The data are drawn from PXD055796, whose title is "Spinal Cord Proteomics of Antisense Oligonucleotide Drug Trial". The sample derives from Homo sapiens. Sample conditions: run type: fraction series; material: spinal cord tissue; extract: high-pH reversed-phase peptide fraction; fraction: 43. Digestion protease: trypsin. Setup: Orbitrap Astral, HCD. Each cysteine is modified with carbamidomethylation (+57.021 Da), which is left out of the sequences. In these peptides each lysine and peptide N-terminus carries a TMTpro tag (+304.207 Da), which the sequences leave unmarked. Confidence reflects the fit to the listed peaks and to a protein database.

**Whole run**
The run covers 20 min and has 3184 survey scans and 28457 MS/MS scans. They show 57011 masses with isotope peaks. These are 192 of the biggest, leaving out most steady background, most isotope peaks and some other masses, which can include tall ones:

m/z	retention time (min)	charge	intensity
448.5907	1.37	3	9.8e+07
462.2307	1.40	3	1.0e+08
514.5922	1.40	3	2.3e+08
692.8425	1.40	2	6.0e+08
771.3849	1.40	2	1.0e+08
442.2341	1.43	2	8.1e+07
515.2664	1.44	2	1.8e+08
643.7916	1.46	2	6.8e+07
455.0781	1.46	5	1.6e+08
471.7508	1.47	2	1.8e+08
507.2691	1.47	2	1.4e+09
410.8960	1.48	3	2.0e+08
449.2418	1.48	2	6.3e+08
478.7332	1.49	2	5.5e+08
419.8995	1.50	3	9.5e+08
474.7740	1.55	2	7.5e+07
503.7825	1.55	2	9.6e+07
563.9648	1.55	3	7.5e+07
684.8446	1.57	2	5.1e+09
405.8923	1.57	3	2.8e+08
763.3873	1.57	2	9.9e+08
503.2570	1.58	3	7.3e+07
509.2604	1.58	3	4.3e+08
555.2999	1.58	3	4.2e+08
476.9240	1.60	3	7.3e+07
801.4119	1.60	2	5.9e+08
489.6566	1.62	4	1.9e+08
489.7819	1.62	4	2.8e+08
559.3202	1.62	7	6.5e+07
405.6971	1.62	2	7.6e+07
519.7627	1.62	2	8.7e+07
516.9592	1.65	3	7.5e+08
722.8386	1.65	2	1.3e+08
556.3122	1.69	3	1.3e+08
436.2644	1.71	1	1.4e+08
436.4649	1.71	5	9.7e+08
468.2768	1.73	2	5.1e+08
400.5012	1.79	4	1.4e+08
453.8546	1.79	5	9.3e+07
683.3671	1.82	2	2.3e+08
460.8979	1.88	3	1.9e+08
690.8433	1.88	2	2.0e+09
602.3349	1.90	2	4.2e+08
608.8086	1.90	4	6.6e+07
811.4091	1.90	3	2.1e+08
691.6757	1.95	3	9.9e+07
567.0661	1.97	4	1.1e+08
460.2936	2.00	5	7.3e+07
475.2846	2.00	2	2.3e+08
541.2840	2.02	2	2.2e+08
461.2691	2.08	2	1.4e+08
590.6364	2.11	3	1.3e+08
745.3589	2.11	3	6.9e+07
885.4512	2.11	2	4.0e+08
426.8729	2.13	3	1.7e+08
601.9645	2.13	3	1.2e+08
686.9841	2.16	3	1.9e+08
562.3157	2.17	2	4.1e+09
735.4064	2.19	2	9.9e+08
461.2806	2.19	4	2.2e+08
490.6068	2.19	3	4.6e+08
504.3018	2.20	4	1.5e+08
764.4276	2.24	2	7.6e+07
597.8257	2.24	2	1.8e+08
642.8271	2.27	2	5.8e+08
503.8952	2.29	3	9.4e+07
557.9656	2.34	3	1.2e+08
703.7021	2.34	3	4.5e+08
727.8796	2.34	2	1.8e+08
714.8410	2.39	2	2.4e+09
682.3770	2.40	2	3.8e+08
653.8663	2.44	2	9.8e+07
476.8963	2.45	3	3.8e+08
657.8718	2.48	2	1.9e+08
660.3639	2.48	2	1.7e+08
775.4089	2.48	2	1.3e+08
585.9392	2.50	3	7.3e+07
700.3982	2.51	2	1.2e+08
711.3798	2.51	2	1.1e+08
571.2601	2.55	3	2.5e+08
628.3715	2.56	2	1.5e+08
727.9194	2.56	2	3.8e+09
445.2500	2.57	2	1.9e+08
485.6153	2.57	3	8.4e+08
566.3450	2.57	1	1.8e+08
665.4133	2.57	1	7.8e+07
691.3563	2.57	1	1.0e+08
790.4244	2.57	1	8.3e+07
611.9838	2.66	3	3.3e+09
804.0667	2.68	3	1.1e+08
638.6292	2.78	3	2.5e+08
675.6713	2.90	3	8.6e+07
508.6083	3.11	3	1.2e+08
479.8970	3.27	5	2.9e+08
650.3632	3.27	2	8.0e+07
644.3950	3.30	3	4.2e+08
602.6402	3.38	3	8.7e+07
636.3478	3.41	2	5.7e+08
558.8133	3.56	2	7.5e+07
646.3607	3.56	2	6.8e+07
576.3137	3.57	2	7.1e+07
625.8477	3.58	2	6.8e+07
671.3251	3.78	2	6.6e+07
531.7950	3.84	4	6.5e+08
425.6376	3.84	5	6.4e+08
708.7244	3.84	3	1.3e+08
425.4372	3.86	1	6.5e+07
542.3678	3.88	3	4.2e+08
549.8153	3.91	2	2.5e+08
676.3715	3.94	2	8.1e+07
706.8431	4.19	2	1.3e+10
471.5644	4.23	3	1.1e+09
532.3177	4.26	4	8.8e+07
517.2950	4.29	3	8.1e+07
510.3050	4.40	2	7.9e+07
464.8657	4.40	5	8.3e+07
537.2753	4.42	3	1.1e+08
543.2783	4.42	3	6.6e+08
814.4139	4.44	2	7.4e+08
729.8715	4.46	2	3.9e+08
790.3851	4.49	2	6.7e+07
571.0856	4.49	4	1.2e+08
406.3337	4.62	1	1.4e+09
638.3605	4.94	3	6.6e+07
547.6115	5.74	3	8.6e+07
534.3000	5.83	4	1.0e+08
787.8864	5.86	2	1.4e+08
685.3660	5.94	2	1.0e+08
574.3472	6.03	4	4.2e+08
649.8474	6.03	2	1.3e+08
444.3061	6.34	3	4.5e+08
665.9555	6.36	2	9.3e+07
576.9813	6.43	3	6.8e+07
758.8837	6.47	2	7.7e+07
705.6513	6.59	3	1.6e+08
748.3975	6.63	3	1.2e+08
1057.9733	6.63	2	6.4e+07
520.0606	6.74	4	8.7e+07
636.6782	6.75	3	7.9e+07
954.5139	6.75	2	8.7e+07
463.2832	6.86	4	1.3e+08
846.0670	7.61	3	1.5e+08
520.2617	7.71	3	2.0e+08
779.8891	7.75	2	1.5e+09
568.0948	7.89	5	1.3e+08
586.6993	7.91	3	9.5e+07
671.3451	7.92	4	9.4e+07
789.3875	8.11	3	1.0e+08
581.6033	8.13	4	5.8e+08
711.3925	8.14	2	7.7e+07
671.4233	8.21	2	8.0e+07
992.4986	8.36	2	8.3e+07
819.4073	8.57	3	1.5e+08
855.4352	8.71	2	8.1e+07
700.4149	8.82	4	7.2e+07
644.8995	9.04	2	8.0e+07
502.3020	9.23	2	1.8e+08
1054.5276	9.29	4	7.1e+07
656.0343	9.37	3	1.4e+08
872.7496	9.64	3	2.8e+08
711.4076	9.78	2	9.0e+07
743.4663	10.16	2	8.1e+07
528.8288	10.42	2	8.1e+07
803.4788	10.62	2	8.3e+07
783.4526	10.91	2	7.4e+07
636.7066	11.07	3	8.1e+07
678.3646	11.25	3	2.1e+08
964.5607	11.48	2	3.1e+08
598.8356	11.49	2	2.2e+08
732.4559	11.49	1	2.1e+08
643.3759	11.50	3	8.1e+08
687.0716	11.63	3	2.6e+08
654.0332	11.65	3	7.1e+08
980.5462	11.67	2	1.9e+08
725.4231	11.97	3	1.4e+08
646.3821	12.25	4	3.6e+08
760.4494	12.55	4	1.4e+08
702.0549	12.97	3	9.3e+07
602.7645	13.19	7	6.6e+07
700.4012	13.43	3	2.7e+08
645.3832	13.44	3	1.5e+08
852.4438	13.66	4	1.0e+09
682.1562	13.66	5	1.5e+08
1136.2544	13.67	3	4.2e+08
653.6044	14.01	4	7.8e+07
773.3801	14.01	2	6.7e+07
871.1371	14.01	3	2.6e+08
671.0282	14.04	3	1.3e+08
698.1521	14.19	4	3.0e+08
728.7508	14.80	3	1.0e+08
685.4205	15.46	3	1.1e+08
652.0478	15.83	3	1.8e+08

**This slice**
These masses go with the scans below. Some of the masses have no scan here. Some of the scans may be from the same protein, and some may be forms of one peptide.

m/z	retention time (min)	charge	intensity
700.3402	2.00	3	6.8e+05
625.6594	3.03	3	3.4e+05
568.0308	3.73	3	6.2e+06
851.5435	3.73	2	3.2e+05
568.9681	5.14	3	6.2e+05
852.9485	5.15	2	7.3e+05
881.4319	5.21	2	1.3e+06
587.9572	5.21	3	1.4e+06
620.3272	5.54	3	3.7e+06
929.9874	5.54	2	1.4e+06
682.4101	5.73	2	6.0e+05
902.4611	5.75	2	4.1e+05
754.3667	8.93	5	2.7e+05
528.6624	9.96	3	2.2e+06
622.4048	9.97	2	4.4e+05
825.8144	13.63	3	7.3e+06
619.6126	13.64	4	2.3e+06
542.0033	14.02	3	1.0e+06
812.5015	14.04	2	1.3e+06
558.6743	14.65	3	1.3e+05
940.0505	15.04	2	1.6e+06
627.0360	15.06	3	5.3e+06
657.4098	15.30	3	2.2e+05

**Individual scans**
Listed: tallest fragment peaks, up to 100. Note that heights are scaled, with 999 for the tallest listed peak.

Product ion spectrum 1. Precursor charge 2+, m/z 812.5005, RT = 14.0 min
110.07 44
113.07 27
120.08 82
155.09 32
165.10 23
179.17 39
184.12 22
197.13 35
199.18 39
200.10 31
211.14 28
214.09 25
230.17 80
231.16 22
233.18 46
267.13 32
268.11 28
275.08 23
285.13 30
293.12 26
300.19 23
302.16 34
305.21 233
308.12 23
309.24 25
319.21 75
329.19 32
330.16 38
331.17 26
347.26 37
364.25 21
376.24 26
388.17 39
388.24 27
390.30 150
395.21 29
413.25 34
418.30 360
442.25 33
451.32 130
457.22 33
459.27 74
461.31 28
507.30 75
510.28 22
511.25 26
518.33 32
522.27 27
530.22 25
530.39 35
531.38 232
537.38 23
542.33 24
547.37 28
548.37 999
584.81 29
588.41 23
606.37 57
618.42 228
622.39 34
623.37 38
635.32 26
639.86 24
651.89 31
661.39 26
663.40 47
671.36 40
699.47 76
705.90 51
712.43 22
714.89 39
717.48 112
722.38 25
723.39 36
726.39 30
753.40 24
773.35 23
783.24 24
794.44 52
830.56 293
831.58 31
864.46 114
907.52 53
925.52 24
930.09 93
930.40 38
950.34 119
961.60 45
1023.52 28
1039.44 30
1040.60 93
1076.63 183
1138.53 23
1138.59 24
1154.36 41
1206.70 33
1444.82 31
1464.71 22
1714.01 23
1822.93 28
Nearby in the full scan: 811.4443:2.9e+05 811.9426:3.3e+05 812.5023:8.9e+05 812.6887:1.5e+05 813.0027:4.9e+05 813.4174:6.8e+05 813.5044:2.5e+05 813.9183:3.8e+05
Assigned peaks: 451.32 (y(1)), 548.37 (y(2)), 663.40 (y(3)), 794.44 (y(4)), 907.52 (y(5)), 1206.70 (y(8)), 418.30 (b(1)), 531.38 (b(2)), 618.42 (b(3)), 717.48 (b(4)), 830.56 (b(5)), 961.60 (b(6)), 1076.63 (b(7)), 699.47 (b(4)-H2O), 390.30 (a(1)), 300.19 (int. LSV), 305.21 (tag ion)
Candidate: LLSVLMDPK [99%]
Source protein: Rho GTPase-activating protein 26 (ARHGAP26, Q9UNA1)

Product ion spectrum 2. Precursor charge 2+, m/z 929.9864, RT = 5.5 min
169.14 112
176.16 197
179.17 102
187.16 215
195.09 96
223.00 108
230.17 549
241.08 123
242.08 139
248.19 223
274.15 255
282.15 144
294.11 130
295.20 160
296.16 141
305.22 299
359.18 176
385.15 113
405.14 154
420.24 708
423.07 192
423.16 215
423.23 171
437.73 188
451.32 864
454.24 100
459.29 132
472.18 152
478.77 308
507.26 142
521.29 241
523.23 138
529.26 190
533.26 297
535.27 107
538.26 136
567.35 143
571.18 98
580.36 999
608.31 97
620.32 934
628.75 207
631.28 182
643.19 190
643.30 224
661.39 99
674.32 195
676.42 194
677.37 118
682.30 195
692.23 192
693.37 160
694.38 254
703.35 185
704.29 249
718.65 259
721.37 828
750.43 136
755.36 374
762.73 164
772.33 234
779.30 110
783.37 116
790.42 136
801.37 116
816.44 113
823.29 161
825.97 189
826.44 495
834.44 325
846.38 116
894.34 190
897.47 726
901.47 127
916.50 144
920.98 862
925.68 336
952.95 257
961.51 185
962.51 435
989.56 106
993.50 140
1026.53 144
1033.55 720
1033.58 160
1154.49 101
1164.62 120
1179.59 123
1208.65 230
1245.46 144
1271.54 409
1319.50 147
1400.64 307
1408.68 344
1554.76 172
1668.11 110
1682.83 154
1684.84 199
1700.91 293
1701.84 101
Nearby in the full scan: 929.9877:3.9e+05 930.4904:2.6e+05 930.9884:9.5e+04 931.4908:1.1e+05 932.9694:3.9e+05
Assigned peaks: 451.32 (y(1)), 580.36 (y(2)), 826.44 (y(4)), 897.47 (y(5)), 420.24 (b(1)), 620.32 (b(3)), 721.37 (b(4)), 834.44 (b(5)), 962.51 (b(6)), 1033.55 (b(7)), 677.37 (y(3)-H2O), 703.35 (b(4)-H2O), 816.44 (b(5)-H2O), 521.29 (a(2)), 693.37 (a(4)), 920.98 (prec-H2O++), 305.22 (tag ion)
Candidate: DEATLQAMDEK [99%]
Source protein: Kynurenine--oxoglutarate transaminase 1 (KYAT1, Q16773)

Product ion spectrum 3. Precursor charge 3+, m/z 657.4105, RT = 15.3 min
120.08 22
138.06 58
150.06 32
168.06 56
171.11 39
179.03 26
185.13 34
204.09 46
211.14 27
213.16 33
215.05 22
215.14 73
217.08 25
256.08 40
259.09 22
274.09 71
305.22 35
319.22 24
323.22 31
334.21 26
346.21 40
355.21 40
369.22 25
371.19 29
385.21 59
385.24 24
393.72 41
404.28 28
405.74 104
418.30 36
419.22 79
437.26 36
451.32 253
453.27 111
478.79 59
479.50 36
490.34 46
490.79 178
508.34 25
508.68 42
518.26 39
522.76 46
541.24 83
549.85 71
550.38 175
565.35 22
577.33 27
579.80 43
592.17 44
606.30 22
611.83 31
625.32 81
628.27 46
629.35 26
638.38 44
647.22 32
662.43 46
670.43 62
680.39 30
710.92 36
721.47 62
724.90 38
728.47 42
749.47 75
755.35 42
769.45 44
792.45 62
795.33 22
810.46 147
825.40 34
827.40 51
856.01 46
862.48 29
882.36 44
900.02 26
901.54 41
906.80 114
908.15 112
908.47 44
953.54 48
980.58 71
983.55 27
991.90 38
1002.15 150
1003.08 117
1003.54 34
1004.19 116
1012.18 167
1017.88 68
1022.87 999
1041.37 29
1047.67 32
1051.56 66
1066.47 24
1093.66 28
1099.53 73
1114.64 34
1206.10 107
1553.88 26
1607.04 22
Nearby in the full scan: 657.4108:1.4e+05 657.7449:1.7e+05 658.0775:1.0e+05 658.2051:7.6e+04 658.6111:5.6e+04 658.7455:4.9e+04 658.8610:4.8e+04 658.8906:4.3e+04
Assigned peaks: 451.32 (y(1)), 550.38 (y(2)), 1047.67 (y(7)), 404.28 (b(1)), 638.38 (b(3)), 810.46 (b(5)), 1093.66 (b(8)), 792.45 (b(5)-H2O), 120.08 (imm. F), 305.22 (tag ion)
Candidate: VFSATLGLVDIVK [90%]
Source protein: Poly [ADP-ribose] polymerase 1 (PARP1, P09874)

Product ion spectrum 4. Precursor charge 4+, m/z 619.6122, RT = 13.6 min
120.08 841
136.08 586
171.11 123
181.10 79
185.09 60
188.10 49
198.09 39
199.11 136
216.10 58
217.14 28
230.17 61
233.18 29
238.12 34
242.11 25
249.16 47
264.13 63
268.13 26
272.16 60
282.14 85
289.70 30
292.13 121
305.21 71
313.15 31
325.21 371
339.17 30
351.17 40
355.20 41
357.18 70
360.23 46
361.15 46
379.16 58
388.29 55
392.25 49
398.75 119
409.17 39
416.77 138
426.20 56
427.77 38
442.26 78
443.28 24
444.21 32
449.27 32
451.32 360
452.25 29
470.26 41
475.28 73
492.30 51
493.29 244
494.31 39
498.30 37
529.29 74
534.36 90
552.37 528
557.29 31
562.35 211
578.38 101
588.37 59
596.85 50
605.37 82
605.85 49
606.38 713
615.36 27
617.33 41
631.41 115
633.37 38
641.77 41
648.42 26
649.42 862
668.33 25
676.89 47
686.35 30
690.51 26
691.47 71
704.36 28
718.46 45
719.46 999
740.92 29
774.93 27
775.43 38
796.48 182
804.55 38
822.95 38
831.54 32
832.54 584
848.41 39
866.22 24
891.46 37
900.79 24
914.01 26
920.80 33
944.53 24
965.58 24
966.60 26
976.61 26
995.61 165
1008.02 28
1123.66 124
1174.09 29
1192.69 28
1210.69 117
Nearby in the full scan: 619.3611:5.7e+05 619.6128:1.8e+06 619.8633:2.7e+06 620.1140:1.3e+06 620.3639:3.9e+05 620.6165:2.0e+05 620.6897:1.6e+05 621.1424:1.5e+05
Assigned peaks: 451.32 (y(1)), 552.37 (y(2)), 649.42 (y(3)), 325.21 (y(3)++), 796.48 (y(4)), 398.75 (y(4)++), 633.37 (y(9)++), 676.89 (y(10)++), 740.92 (y(11)++), 392.25 (b(1)), 493.29 (b(2)), 606.38 (b(3)), 719.46 (b(4)), 832.54 (b(5)), 995.61 (b(6)), 1123.66 (b(7)), 1210.69 (b(8)), 534.36 (y(2)-H2O), 631.41 (y(3)-H2O), 475.28 (b(2)-H2O), 588.37 (b(3)-H2O), 1192.69 (b(8)-H2O), 578.38 (a(3)), 691.47 (a(4)), 804.55 (a(5)), 615.36 (prec-NH3++++), 171.11 (int. GL), 181.10 (int. PT-H2O), 185.09 (int. SP), 188.10 (int. QS-CO), 198.09 (int. QS-H2O), 199.11 (int. PT), 216.10 (int. QS), 264.13 (int. YQ-CO), 272.16 (int. TGL), 292.13 (int. YQ), 313.15 (int. QSP), 357.18 (int. PTTG), 361.15 (int. YQS-H2O), 379.16 (int. YQS), 470.26 (int. PTTGL), 617.33 (int. PTTGLF), 120.08 (imm. F), 136.08 (imm. Y), 305.21 (tag ion)
Candidate: STLLLYQSPTTGLFPTK [99%]
Source protein: Phosphorylase b kinase regulatory subunit beta (PHKB, Q93100)

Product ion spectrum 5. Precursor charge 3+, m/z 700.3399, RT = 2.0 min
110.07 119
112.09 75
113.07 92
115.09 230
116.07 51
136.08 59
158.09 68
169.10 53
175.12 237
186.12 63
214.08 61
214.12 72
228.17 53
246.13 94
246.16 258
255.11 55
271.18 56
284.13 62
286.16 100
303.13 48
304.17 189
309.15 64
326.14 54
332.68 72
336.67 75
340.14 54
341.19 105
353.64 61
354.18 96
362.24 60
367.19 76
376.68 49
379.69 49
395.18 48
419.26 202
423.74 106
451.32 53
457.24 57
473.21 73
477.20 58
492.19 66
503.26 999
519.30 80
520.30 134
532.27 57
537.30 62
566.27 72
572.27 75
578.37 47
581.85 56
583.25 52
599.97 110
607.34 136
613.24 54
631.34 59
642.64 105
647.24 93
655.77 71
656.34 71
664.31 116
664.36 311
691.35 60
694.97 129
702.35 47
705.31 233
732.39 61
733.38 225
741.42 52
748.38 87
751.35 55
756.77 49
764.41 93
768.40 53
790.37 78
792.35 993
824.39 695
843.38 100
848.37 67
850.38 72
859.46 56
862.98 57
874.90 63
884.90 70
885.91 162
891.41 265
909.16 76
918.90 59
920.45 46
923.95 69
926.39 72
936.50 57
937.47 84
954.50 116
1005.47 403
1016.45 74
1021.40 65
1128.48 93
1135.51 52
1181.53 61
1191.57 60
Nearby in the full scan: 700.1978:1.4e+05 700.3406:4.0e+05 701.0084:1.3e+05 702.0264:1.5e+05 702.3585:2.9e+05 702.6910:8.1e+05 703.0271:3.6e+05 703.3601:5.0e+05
Assigned peaks: 175.12 (y(1)), 246.16 (y(2)), 503.26 (y(5)), 705.31 (y(7)), 792.35 (y(8)), 891.41 (y(9)), 419.26 (b(1)), 520.30 (b(2)), 607.34 (b(3)), 664.36 (b(4)), 824.39 (b(5)), 937.47 (b(6)), 158.09 (y(1)-NH3), 920.45 (b(6)-NH3), 1191.57 (b(8)-NH3), 112.09 (imm. R-NH3)
Candidate: NTSGCLRN[Deamidated]VSSDGAEAR [90%]
Source protein: Splicing regulator ARVCF (ARVCF, O00192)

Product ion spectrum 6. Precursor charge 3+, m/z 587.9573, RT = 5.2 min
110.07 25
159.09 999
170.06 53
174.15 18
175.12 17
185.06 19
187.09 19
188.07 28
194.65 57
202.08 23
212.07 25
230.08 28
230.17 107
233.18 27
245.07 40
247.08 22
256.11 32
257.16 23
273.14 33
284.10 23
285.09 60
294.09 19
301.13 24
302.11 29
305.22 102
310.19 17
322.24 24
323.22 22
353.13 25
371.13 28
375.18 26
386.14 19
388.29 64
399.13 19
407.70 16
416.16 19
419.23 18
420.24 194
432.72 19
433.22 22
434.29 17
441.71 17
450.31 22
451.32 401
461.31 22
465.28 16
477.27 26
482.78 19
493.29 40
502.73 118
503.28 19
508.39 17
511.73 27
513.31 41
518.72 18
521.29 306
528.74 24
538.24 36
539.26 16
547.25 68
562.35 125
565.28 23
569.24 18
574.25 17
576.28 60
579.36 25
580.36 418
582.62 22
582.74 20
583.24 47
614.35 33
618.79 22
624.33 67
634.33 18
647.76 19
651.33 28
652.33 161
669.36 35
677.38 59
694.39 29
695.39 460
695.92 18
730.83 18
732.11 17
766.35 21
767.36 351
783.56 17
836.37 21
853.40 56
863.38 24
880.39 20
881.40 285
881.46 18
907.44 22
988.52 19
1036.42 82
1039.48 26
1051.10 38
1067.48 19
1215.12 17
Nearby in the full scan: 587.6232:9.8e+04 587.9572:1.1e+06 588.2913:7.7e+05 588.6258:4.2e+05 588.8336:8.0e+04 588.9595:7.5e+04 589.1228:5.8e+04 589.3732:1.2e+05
Assigned peaks: 451.32 (y(1)), 580.36 (y(2)), 695.39 (y(3)), 881.46 (y(4)), 420.24 (b(1)), 521.29 (b(2)), 652.33 (b(3)), 767.36 (b(4)), 881.40 (b(5)), 1067.48 (b(6)), 434.29 (y(1)-NH3), 562.35 (y(2)-H2O), 677.38 (y(3)-H2O), 432.72 (y(4)-NH3++), 503.28 (b(2)-H2O), 863.38 (b(5)-H2O), 493.29 (a(2)), 624.33 (a(3)), 853.40 (a(5)), 1039.48 (a(6)), 230.08 (int. DN), 245.07 (int. DE), 247.08 (int. MD), 273.14 (int. NW-CO), 301.13 (int. NW), 302.11 (int. WD), 416.16 (int. DNW), 159.09 (imm. W), 305.22 (tag ion), 433.22 (y(4)-NH3++ 13C)
Candidate: DTMDNWDEK [99%]
Source protein: Zinc finger CCCH domain-containing protein 15 (ZC3H15, Q8WU90)

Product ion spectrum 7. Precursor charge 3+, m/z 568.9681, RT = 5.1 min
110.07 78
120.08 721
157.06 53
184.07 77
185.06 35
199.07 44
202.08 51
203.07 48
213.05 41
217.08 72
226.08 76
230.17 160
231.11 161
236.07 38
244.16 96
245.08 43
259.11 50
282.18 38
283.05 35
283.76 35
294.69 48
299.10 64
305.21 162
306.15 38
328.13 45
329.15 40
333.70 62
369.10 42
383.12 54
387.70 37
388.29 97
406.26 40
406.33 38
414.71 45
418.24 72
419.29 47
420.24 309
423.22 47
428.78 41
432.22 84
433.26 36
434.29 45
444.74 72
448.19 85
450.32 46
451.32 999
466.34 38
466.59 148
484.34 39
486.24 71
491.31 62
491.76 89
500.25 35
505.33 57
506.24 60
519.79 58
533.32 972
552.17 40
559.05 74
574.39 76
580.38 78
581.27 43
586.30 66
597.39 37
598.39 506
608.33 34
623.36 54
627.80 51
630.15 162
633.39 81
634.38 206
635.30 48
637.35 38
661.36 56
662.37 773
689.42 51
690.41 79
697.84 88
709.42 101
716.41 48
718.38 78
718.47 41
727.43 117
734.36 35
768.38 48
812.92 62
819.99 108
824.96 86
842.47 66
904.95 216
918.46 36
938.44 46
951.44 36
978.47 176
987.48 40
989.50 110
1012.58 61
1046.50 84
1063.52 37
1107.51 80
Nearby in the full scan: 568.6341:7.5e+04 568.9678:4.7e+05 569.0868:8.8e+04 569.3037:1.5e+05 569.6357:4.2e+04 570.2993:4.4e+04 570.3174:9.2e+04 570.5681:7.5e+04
Assigned peaks: 451.32 (y(1)), 598.39 (y(2)), 727.43 (y(3)), 842.47 (y(4)), 420.24 (b(1)), 533.32 (b(2)), 662.37 (b(3)), 978.47 (b(6)), 1107.51 (b(7)), 434.29 (y(1)-NH3), 580.38 (y(2)-H2O), 709.42 (y(3)-H2O), 505.33 (a(2)), 634.38 (a(3)), 184.07 (int. NS-H2O), 185.06 (int. SD-H2O), 202.08 (int. NS), 203.07 (int. SD), 217.08 (int. DE-CO), 245.08 (int. DE), 120.08 (imm. F), 305.21 (tag ion)
Candidate: DLENSDEFK [99%]
Source protein: BMP/retinoic acid-inducible neural-specific protein 1 (BRINP1, O60477)

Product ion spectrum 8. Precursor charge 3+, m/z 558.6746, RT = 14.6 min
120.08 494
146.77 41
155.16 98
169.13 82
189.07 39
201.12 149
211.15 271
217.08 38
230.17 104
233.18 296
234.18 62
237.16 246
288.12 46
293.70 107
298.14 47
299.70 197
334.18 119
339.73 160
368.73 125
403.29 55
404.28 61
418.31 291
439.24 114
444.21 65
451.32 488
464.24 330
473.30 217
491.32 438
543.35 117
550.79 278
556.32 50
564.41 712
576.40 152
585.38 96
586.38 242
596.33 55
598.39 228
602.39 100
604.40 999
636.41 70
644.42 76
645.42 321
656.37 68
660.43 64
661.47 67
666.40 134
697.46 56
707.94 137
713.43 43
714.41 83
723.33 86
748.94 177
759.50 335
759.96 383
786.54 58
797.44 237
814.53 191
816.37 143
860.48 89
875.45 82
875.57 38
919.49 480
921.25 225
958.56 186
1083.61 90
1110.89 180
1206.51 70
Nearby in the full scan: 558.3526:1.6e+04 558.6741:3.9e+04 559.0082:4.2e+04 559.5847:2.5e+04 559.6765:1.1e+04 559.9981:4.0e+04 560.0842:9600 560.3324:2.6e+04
Assigned peaks: 451.32 (y(1)), 598.39 (y(2)), 299.70 (y(2)++), 713.43 (y(3)), 860.48 (y(4)), 404.28 (b(1)), 491.32 (b(2)), 604.40 (b(3)), 814.53 (b(5)), 473.30 (b(2)-H2O), 586.38 (b(3)-H2O), 576.40 (a(3)), 786.54 (a(5)), 120.08 (imm. F)
Candidate: VSLPLFDFK [99%]
Source protein: Phosphatidylinositol 4-phosphate 3-kinase C2 domain-containing subunit alpha (PIK3C2A, O00443)

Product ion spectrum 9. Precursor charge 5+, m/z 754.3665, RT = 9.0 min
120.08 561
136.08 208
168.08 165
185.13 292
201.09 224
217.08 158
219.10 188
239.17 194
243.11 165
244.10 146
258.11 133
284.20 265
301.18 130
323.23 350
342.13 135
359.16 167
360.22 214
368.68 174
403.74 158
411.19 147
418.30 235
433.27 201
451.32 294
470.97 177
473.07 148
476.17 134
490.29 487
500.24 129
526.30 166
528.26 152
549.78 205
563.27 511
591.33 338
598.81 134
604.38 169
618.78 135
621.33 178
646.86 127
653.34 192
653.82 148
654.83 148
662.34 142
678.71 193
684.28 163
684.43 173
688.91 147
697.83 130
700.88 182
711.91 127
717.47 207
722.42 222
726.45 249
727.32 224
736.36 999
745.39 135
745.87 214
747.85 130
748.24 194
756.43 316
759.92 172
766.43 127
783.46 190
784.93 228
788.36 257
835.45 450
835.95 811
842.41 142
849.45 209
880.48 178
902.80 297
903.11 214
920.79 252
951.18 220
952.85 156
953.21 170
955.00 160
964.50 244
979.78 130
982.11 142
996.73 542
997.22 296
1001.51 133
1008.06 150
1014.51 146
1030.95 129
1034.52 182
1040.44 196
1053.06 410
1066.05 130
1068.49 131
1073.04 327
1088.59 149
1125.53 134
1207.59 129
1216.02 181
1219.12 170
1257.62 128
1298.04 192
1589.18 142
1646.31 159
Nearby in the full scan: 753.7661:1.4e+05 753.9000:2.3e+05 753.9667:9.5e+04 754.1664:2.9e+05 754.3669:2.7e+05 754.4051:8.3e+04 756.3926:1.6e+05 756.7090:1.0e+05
Assigned peaks: no ion series assigned
Candidate: no peptide assigned

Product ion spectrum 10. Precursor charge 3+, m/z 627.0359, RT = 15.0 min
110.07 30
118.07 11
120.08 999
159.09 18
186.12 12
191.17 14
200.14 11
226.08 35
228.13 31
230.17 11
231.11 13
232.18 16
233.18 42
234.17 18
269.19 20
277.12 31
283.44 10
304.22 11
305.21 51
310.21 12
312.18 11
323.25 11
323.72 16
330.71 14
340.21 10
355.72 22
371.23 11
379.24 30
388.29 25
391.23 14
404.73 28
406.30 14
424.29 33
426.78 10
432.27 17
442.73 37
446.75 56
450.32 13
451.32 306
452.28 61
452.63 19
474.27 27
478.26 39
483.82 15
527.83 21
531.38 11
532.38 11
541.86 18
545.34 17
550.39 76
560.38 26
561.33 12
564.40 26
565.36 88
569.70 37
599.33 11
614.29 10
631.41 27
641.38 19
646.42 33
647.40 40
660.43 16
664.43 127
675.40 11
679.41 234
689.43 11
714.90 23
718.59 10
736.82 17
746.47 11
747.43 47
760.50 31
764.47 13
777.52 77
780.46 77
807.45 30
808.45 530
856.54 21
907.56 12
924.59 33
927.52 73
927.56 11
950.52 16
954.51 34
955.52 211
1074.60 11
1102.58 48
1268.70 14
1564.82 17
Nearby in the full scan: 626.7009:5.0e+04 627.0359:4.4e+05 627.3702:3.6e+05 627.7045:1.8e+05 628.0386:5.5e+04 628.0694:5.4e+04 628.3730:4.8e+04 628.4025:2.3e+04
Assigned peaks: 451.32 (y(1)), 550.39 (y(2)), 664.43 (y(3)), 777.52 (y(4)), 924.59 (y(5)), 452.28 (b(1)), 565.36 (b(2)), 679.41 (b(3)), 808.45 (b(4)), 955.52 (b(5)), 1102.58 (b(6)), 646.42 (y(3)-H2O), 647.40 (y(3)-NH3), 760.50 (y(4)-NH3), 907.56 (y(5)-NH3), 424.29 (a(1)), 780.46 (a(4)), 927.52 (a(5)), 1074.60 (a(6)), 200.14 (int. LN-CO), 228.13 (int. LN), 277.12 (int. EF), 474.27 (int. FLNV), 120.08 (imm. F), 305.21 (tag ion)
Candidate: FLNEFFLNVK [99%]
Source protein: Cysteine--tRNA ligase, cytoplasmic (CARS1, P49589)

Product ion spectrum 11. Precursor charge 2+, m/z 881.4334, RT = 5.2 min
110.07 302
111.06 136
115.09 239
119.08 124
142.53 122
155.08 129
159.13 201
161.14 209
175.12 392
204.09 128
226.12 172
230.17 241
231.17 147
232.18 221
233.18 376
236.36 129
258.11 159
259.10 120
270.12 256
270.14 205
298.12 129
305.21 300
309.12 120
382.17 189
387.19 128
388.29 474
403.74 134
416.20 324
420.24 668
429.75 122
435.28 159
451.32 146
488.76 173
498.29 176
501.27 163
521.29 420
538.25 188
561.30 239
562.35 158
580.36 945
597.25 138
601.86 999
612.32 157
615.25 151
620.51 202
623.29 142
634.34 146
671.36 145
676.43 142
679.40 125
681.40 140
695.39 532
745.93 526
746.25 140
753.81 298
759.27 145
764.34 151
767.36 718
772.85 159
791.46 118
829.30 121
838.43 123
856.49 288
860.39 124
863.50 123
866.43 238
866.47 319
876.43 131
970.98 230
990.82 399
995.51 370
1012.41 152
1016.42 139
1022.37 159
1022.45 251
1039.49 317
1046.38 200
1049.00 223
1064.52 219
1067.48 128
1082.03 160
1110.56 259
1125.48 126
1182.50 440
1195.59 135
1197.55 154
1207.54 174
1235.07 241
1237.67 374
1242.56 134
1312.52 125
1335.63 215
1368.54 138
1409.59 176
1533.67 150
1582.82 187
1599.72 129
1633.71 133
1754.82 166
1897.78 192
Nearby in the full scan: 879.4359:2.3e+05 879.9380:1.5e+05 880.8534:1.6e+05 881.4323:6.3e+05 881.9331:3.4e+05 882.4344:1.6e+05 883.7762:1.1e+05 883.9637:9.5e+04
Same neutral mass as scan 6, at another charge and at about the same time. Recurring here: that scan's b(1), b(2), b(4), b(6), y(1), y(2) and y(3).
Assigned peaks: 451.32 (y(1)), 580.36 (y(2)), 695.39 (y(3)), 995.51 (y(5)), 420.24 (b(1)), 521.29 (b(2)), 767.36 (b(4)), 1067.48 (b(6)), 1182.50 (b(7)), 562.35 (y(2)-H2O), 305.21 (tag ion)
Candidate: DTMDNWDEK [99%]
Source protein: Zinc finger CCCH domain-containing protein 15 (ZC3H15, Q8WU90)

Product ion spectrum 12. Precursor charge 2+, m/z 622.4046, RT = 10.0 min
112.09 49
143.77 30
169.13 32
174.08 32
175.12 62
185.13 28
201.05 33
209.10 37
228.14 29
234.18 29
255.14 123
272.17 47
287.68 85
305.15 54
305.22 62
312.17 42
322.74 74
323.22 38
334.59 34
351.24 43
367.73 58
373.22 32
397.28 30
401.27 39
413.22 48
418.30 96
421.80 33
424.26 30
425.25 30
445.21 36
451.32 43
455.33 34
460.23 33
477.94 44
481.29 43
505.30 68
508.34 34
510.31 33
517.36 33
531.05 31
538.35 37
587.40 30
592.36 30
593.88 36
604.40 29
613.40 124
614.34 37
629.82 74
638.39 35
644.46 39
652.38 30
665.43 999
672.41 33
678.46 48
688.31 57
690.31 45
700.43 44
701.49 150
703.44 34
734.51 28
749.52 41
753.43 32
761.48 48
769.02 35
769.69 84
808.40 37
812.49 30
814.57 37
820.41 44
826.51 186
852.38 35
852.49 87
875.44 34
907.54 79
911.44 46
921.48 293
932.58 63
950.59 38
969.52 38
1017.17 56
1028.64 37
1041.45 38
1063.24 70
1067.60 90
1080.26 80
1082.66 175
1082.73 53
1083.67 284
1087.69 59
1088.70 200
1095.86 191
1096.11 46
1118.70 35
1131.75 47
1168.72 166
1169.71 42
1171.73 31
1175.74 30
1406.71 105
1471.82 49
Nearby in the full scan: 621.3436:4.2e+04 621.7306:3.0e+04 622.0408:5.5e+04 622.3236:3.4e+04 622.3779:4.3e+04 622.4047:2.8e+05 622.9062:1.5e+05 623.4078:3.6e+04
Assigned peaks: 175.12 (y(1)), 272.17 (y(2)), 373.22 (y(3)), 826.51 (y(8)), 418.30 (b(1)), 644.46 (b(3)), 701.49 (b(4)), 814.57 (b(5)), 255.14 (y(2)-NH3), 613.40 (prec-H2O++), 112.09 (imm. R-NH3)
Candidate: ILLGLGTPR [90%]
Source protein: Tuberin (TSC2, P49815)

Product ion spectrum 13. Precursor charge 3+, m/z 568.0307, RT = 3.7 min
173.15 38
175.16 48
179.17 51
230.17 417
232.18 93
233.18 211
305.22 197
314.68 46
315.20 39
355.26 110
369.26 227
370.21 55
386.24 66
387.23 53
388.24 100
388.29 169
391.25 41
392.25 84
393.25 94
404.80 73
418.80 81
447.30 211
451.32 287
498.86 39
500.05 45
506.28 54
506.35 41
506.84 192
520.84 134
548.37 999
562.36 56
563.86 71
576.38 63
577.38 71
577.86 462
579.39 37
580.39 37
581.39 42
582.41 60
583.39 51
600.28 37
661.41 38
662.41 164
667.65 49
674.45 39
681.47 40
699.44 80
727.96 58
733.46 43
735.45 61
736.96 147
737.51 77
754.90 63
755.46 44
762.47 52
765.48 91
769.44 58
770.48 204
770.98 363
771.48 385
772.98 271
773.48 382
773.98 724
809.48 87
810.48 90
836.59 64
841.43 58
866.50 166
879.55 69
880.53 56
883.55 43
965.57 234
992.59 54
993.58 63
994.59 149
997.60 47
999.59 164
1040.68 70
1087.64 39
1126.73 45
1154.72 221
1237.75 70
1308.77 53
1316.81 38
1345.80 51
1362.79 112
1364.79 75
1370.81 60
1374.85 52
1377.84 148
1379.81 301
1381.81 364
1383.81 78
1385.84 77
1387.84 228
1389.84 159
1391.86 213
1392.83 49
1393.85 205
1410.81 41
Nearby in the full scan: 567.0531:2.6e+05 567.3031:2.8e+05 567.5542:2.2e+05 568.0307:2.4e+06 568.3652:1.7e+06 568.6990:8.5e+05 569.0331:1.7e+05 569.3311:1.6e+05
Assigned peaks: 451.32 (y(1)), 548.37 (y(2)), 662.41 (y(3)), 809.48 (y(4)), 866.50 (y(5)), 965.57 (y(6)), 737.51 (b(1)), 369.26 (b(1)++), 836.59 (b(2)), 418.80 (b(2)++), 447.30 (b(3)++), 1040.68 (b(4)), 520.84 (b(4)++), 1154.72 (b(5)), 577.86 (b(5)++), 1126.73 (a(5)), 562.36 (prec-NH3+++), 305.22 (tag ion), 810.48 (y(4) 13C)
Candidate: KVGFNPK [99%]
Source protein: Eukaryotic peptide chain release factor GTP-binding subunit ERF3A (GSPT1, P15170)

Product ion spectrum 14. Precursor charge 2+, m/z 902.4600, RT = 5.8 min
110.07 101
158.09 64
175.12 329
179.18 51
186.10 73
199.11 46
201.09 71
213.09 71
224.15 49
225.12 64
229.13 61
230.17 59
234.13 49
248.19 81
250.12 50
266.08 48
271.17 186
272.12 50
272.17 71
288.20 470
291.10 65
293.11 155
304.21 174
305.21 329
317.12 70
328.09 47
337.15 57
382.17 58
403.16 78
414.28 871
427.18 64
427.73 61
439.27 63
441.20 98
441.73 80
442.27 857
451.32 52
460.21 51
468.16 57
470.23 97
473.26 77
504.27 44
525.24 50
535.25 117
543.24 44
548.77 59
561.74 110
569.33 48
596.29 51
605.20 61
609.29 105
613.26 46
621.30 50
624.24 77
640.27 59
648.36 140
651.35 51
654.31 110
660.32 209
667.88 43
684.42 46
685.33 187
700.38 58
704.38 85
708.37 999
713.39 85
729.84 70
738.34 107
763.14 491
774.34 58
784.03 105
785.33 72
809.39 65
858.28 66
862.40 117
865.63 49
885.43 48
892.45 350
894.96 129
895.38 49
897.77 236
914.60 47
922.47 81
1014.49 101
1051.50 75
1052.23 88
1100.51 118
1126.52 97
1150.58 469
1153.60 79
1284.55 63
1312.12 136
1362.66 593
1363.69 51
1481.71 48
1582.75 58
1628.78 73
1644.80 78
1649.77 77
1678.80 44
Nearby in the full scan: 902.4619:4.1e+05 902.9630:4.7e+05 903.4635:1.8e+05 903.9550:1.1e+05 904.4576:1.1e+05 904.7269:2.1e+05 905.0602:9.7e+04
Assigned peaks: 175.12 (y(1)), 288.20 (y(2)), 504.27 (y(4)), 651.35 (y(5)), 708.37 (y(6)), 922.47 (y(8)), 1051.50 (y(9)), 1150.58 (y(10)), 1362.66 (y(12)), 442.27 (b(1)), 158.09 (y(1)-NH3), 271.17 (y(2)-NH3), 685.33 (b(10)-H2O++), 414.28 (a(1)), 213.09 (int. PD), 272.12 (int. VDG), 441.20 (int. PDVE), 110.07 (imm. H), 305.21 (tag ion)
Candidate: HPDVEVDGFSELR [99%]
Source protein: Poly [ADP-ribose] polymerase 1 (PARP1, P09874)

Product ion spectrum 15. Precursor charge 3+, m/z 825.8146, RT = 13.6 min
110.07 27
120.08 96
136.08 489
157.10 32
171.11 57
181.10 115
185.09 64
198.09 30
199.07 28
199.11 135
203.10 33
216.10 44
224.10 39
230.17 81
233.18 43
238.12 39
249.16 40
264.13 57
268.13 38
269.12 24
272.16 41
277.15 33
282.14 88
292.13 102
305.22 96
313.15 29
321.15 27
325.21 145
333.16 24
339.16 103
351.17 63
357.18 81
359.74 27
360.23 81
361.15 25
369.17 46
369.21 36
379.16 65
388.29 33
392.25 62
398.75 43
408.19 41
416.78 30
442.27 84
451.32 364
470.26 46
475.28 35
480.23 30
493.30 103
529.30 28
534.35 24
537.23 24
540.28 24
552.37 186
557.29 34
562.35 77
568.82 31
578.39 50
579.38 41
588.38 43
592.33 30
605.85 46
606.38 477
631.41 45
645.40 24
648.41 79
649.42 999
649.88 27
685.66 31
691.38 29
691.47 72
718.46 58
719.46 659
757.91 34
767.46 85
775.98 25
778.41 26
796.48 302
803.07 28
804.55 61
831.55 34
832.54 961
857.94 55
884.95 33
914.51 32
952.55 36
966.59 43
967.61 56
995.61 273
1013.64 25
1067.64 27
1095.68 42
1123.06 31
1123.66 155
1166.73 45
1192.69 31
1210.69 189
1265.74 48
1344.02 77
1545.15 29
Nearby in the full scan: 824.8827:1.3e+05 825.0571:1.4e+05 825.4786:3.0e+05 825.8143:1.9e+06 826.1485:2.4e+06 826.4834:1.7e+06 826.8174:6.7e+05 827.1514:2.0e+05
Same neutral mass as scan 4, in a different charge state and at about the same time. Recurring here: that scan's b(7), b(8), y(1), y(2), y(3), y(3)++, y(4) and y(4)++.
Assigned peaks: 451.32 (y(1)), 552.37 (y(2)), 649.42 (y(3)), 325.21 (y(3)++), 796.48 (y(4)), 398.75 (y(4)++), 966.59 (y(6)), 1067.64 (y(7)), 1265.74 (y(9)), 392.25 (b(1)), 493.30 (b(2)), 606.38 (b(3)), 719.46 (b(4)), 832.54 (b(5)), 995.61 (b(6)), 1123.66 (b(7)), 1210.69 (b(8)), 534.35 (y(2)-H2O), 631.41 (y(3)-H2O), 475.28 (b(2)-H2O), 1192.69 (b(8)-H2O), 578.39 (a(3)), 691.47 (a(4)), 804.55 (a(5)), 967.61 (a(6)), 1095.68 (a(7)), 157.10 (int. SP-CO), 171.11 (int. GL), 181.10 (int. PT-H2O), 185.09 (int. SP), 198.09 (int. QS-H2O), 199.11 (int. PT), 216.10 (int. QS), 249.16 (int. LY-CO), 264.13 (int. YQ-CO), 272.16 (int. TGL), 277.15 (int. LY), 292.13 (int. YQ), 313.15 (int. QSP), 357.18 (int. PTTG), 361.15 (int. YQS-H2O), 379.16 (int. YQS), 470.26 (int. PTTGL), 120.08 (imm. F), 136.08 (imm. Y)
Candidate: STLLLYQSPTTGLFPTK [99%]
Source protein: Phosphorylase b kinase regulatory subunit beta (PHKB, Q93100)

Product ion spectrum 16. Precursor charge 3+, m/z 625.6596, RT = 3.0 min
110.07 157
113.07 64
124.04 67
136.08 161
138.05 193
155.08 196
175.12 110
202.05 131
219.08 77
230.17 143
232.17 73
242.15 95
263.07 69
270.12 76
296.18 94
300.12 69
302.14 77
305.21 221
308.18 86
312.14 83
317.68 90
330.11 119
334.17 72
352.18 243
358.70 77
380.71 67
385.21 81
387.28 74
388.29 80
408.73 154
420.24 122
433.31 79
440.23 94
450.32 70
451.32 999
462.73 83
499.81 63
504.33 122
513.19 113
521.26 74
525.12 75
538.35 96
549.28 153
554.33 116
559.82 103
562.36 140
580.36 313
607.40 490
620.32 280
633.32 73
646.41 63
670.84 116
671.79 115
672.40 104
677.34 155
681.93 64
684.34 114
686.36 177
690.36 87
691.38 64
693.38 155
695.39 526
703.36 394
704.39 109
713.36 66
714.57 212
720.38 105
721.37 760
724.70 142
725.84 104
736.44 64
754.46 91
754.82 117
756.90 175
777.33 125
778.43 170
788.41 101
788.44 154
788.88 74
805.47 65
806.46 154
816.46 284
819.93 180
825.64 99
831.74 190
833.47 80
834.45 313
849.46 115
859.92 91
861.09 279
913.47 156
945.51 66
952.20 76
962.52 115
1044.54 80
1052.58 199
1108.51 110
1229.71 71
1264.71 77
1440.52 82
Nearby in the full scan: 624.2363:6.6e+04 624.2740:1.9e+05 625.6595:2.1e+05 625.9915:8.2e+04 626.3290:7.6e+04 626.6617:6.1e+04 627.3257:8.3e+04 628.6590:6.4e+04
Relative to scan 2, the neutral mass is about 16.00 Da heavier. Shared peaks include that scan's b(1), b(3), b(4), b(5), b(6), y(1) and y(2).
Assigned peaks: 451.32 (y(1)), 580.36 (y(2)), 695.39 (y(3)), 521.26 (y(6)++), 420.24 (b(1)), 549.28 (b(2)), 620.32 (b(3)), 721.37 (b(4)), 834.45 (b(5)), 962.52 (b(6)), 433.31 (y(1)-H2O), 778.43 (y(4)-CH4SO), 849.46 (y(5)-CH4SO), 703.36 (b(4)-H2O), 806.46 (a(5)), 305.21 (tag ion)
Candidate: DEATLQAM[Oxidation]DEK [99%]
Source protein: Kynurenine--oxoglutarate transaminase 1 (KYAT1, Q16773)

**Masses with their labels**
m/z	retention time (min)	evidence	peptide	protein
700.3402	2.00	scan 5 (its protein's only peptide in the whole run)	NTSGCLRN[Deamidated]VSSDGAEAR	ARVCF (rests on one peptide)
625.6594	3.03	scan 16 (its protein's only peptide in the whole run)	DEATLQAM[Oxidation]DEK	KYAT1 (rests on one peptide)
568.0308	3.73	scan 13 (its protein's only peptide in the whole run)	KVGFNPK	GSPT1 (rests on one peptide)
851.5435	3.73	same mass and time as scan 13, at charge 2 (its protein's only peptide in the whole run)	KVGFNPK	GSPT1 (rests on one peptide)
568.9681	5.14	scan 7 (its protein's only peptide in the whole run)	DLENSDEFK	BRINP1 (rests on one peptide)
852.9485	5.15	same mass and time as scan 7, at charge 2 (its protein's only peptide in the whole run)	DLENSDEFK	BRINP1 (rests on one peptide)
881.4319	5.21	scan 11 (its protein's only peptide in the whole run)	DTMDNWDEK	ZC3H15 (rests on one peptide)
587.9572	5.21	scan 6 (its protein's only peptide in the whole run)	DTMDNWDEK	ZC3H15 (rests on one peptide)
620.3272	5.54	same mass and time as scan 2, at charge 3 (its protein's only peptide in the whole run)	DEATLQAMDEK	KYAT1 (rests on one peptide)
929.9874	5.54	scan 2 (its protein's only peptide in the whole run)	DEATLQAMDEK	KYAT1 (rests on one peptide)
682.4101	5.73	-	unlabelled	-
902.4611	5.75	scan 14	HPDVEVDGFSELR	PARP1
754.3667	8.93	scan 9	unlabelled	-
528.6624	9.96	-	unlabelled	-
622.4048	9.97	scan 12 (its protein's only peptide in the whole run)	ILLGLGTPR	TSC2 (rests on one peptide)
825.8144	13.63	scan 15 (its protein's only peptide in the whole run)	STLLLYQSPTTGLFPTK	PHKB (rests on one peptide)
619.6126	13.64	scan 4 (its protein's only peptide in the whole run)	STLLLYQSPTTGLFPTK	PHKB (rests on one peptide)
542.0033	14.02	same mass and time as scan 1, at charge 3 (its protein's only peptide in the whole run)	LLSVLMDPK	ARHGAP26 (rests on one peptide)
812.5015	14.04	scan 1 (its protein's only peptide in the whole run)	LLSVLMDPK	ARHGAP26 (rests on one peptide)
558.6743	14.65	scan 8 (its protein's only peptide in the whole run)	VSLPLFDFK	PIK3C2A (rests on one peptide)
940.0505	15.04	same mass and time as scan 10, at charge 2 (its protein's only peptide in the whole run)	FLNEFFLNVK	CARS1 (rests on one peptide)
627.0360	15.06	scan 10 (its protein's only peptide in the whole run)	FLNEFFLNVK	CARS1 (rests on one peptide)
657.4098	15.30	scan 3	VFSATLGLVDIVK	PARP1

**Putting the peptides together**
- Scans 3 and 14: 2 peptides of Poly [ADP-ribose] polymerase 1 (PARP1, P09874). These scans cover residues 66-78 and 552-564 of its 1014 residues.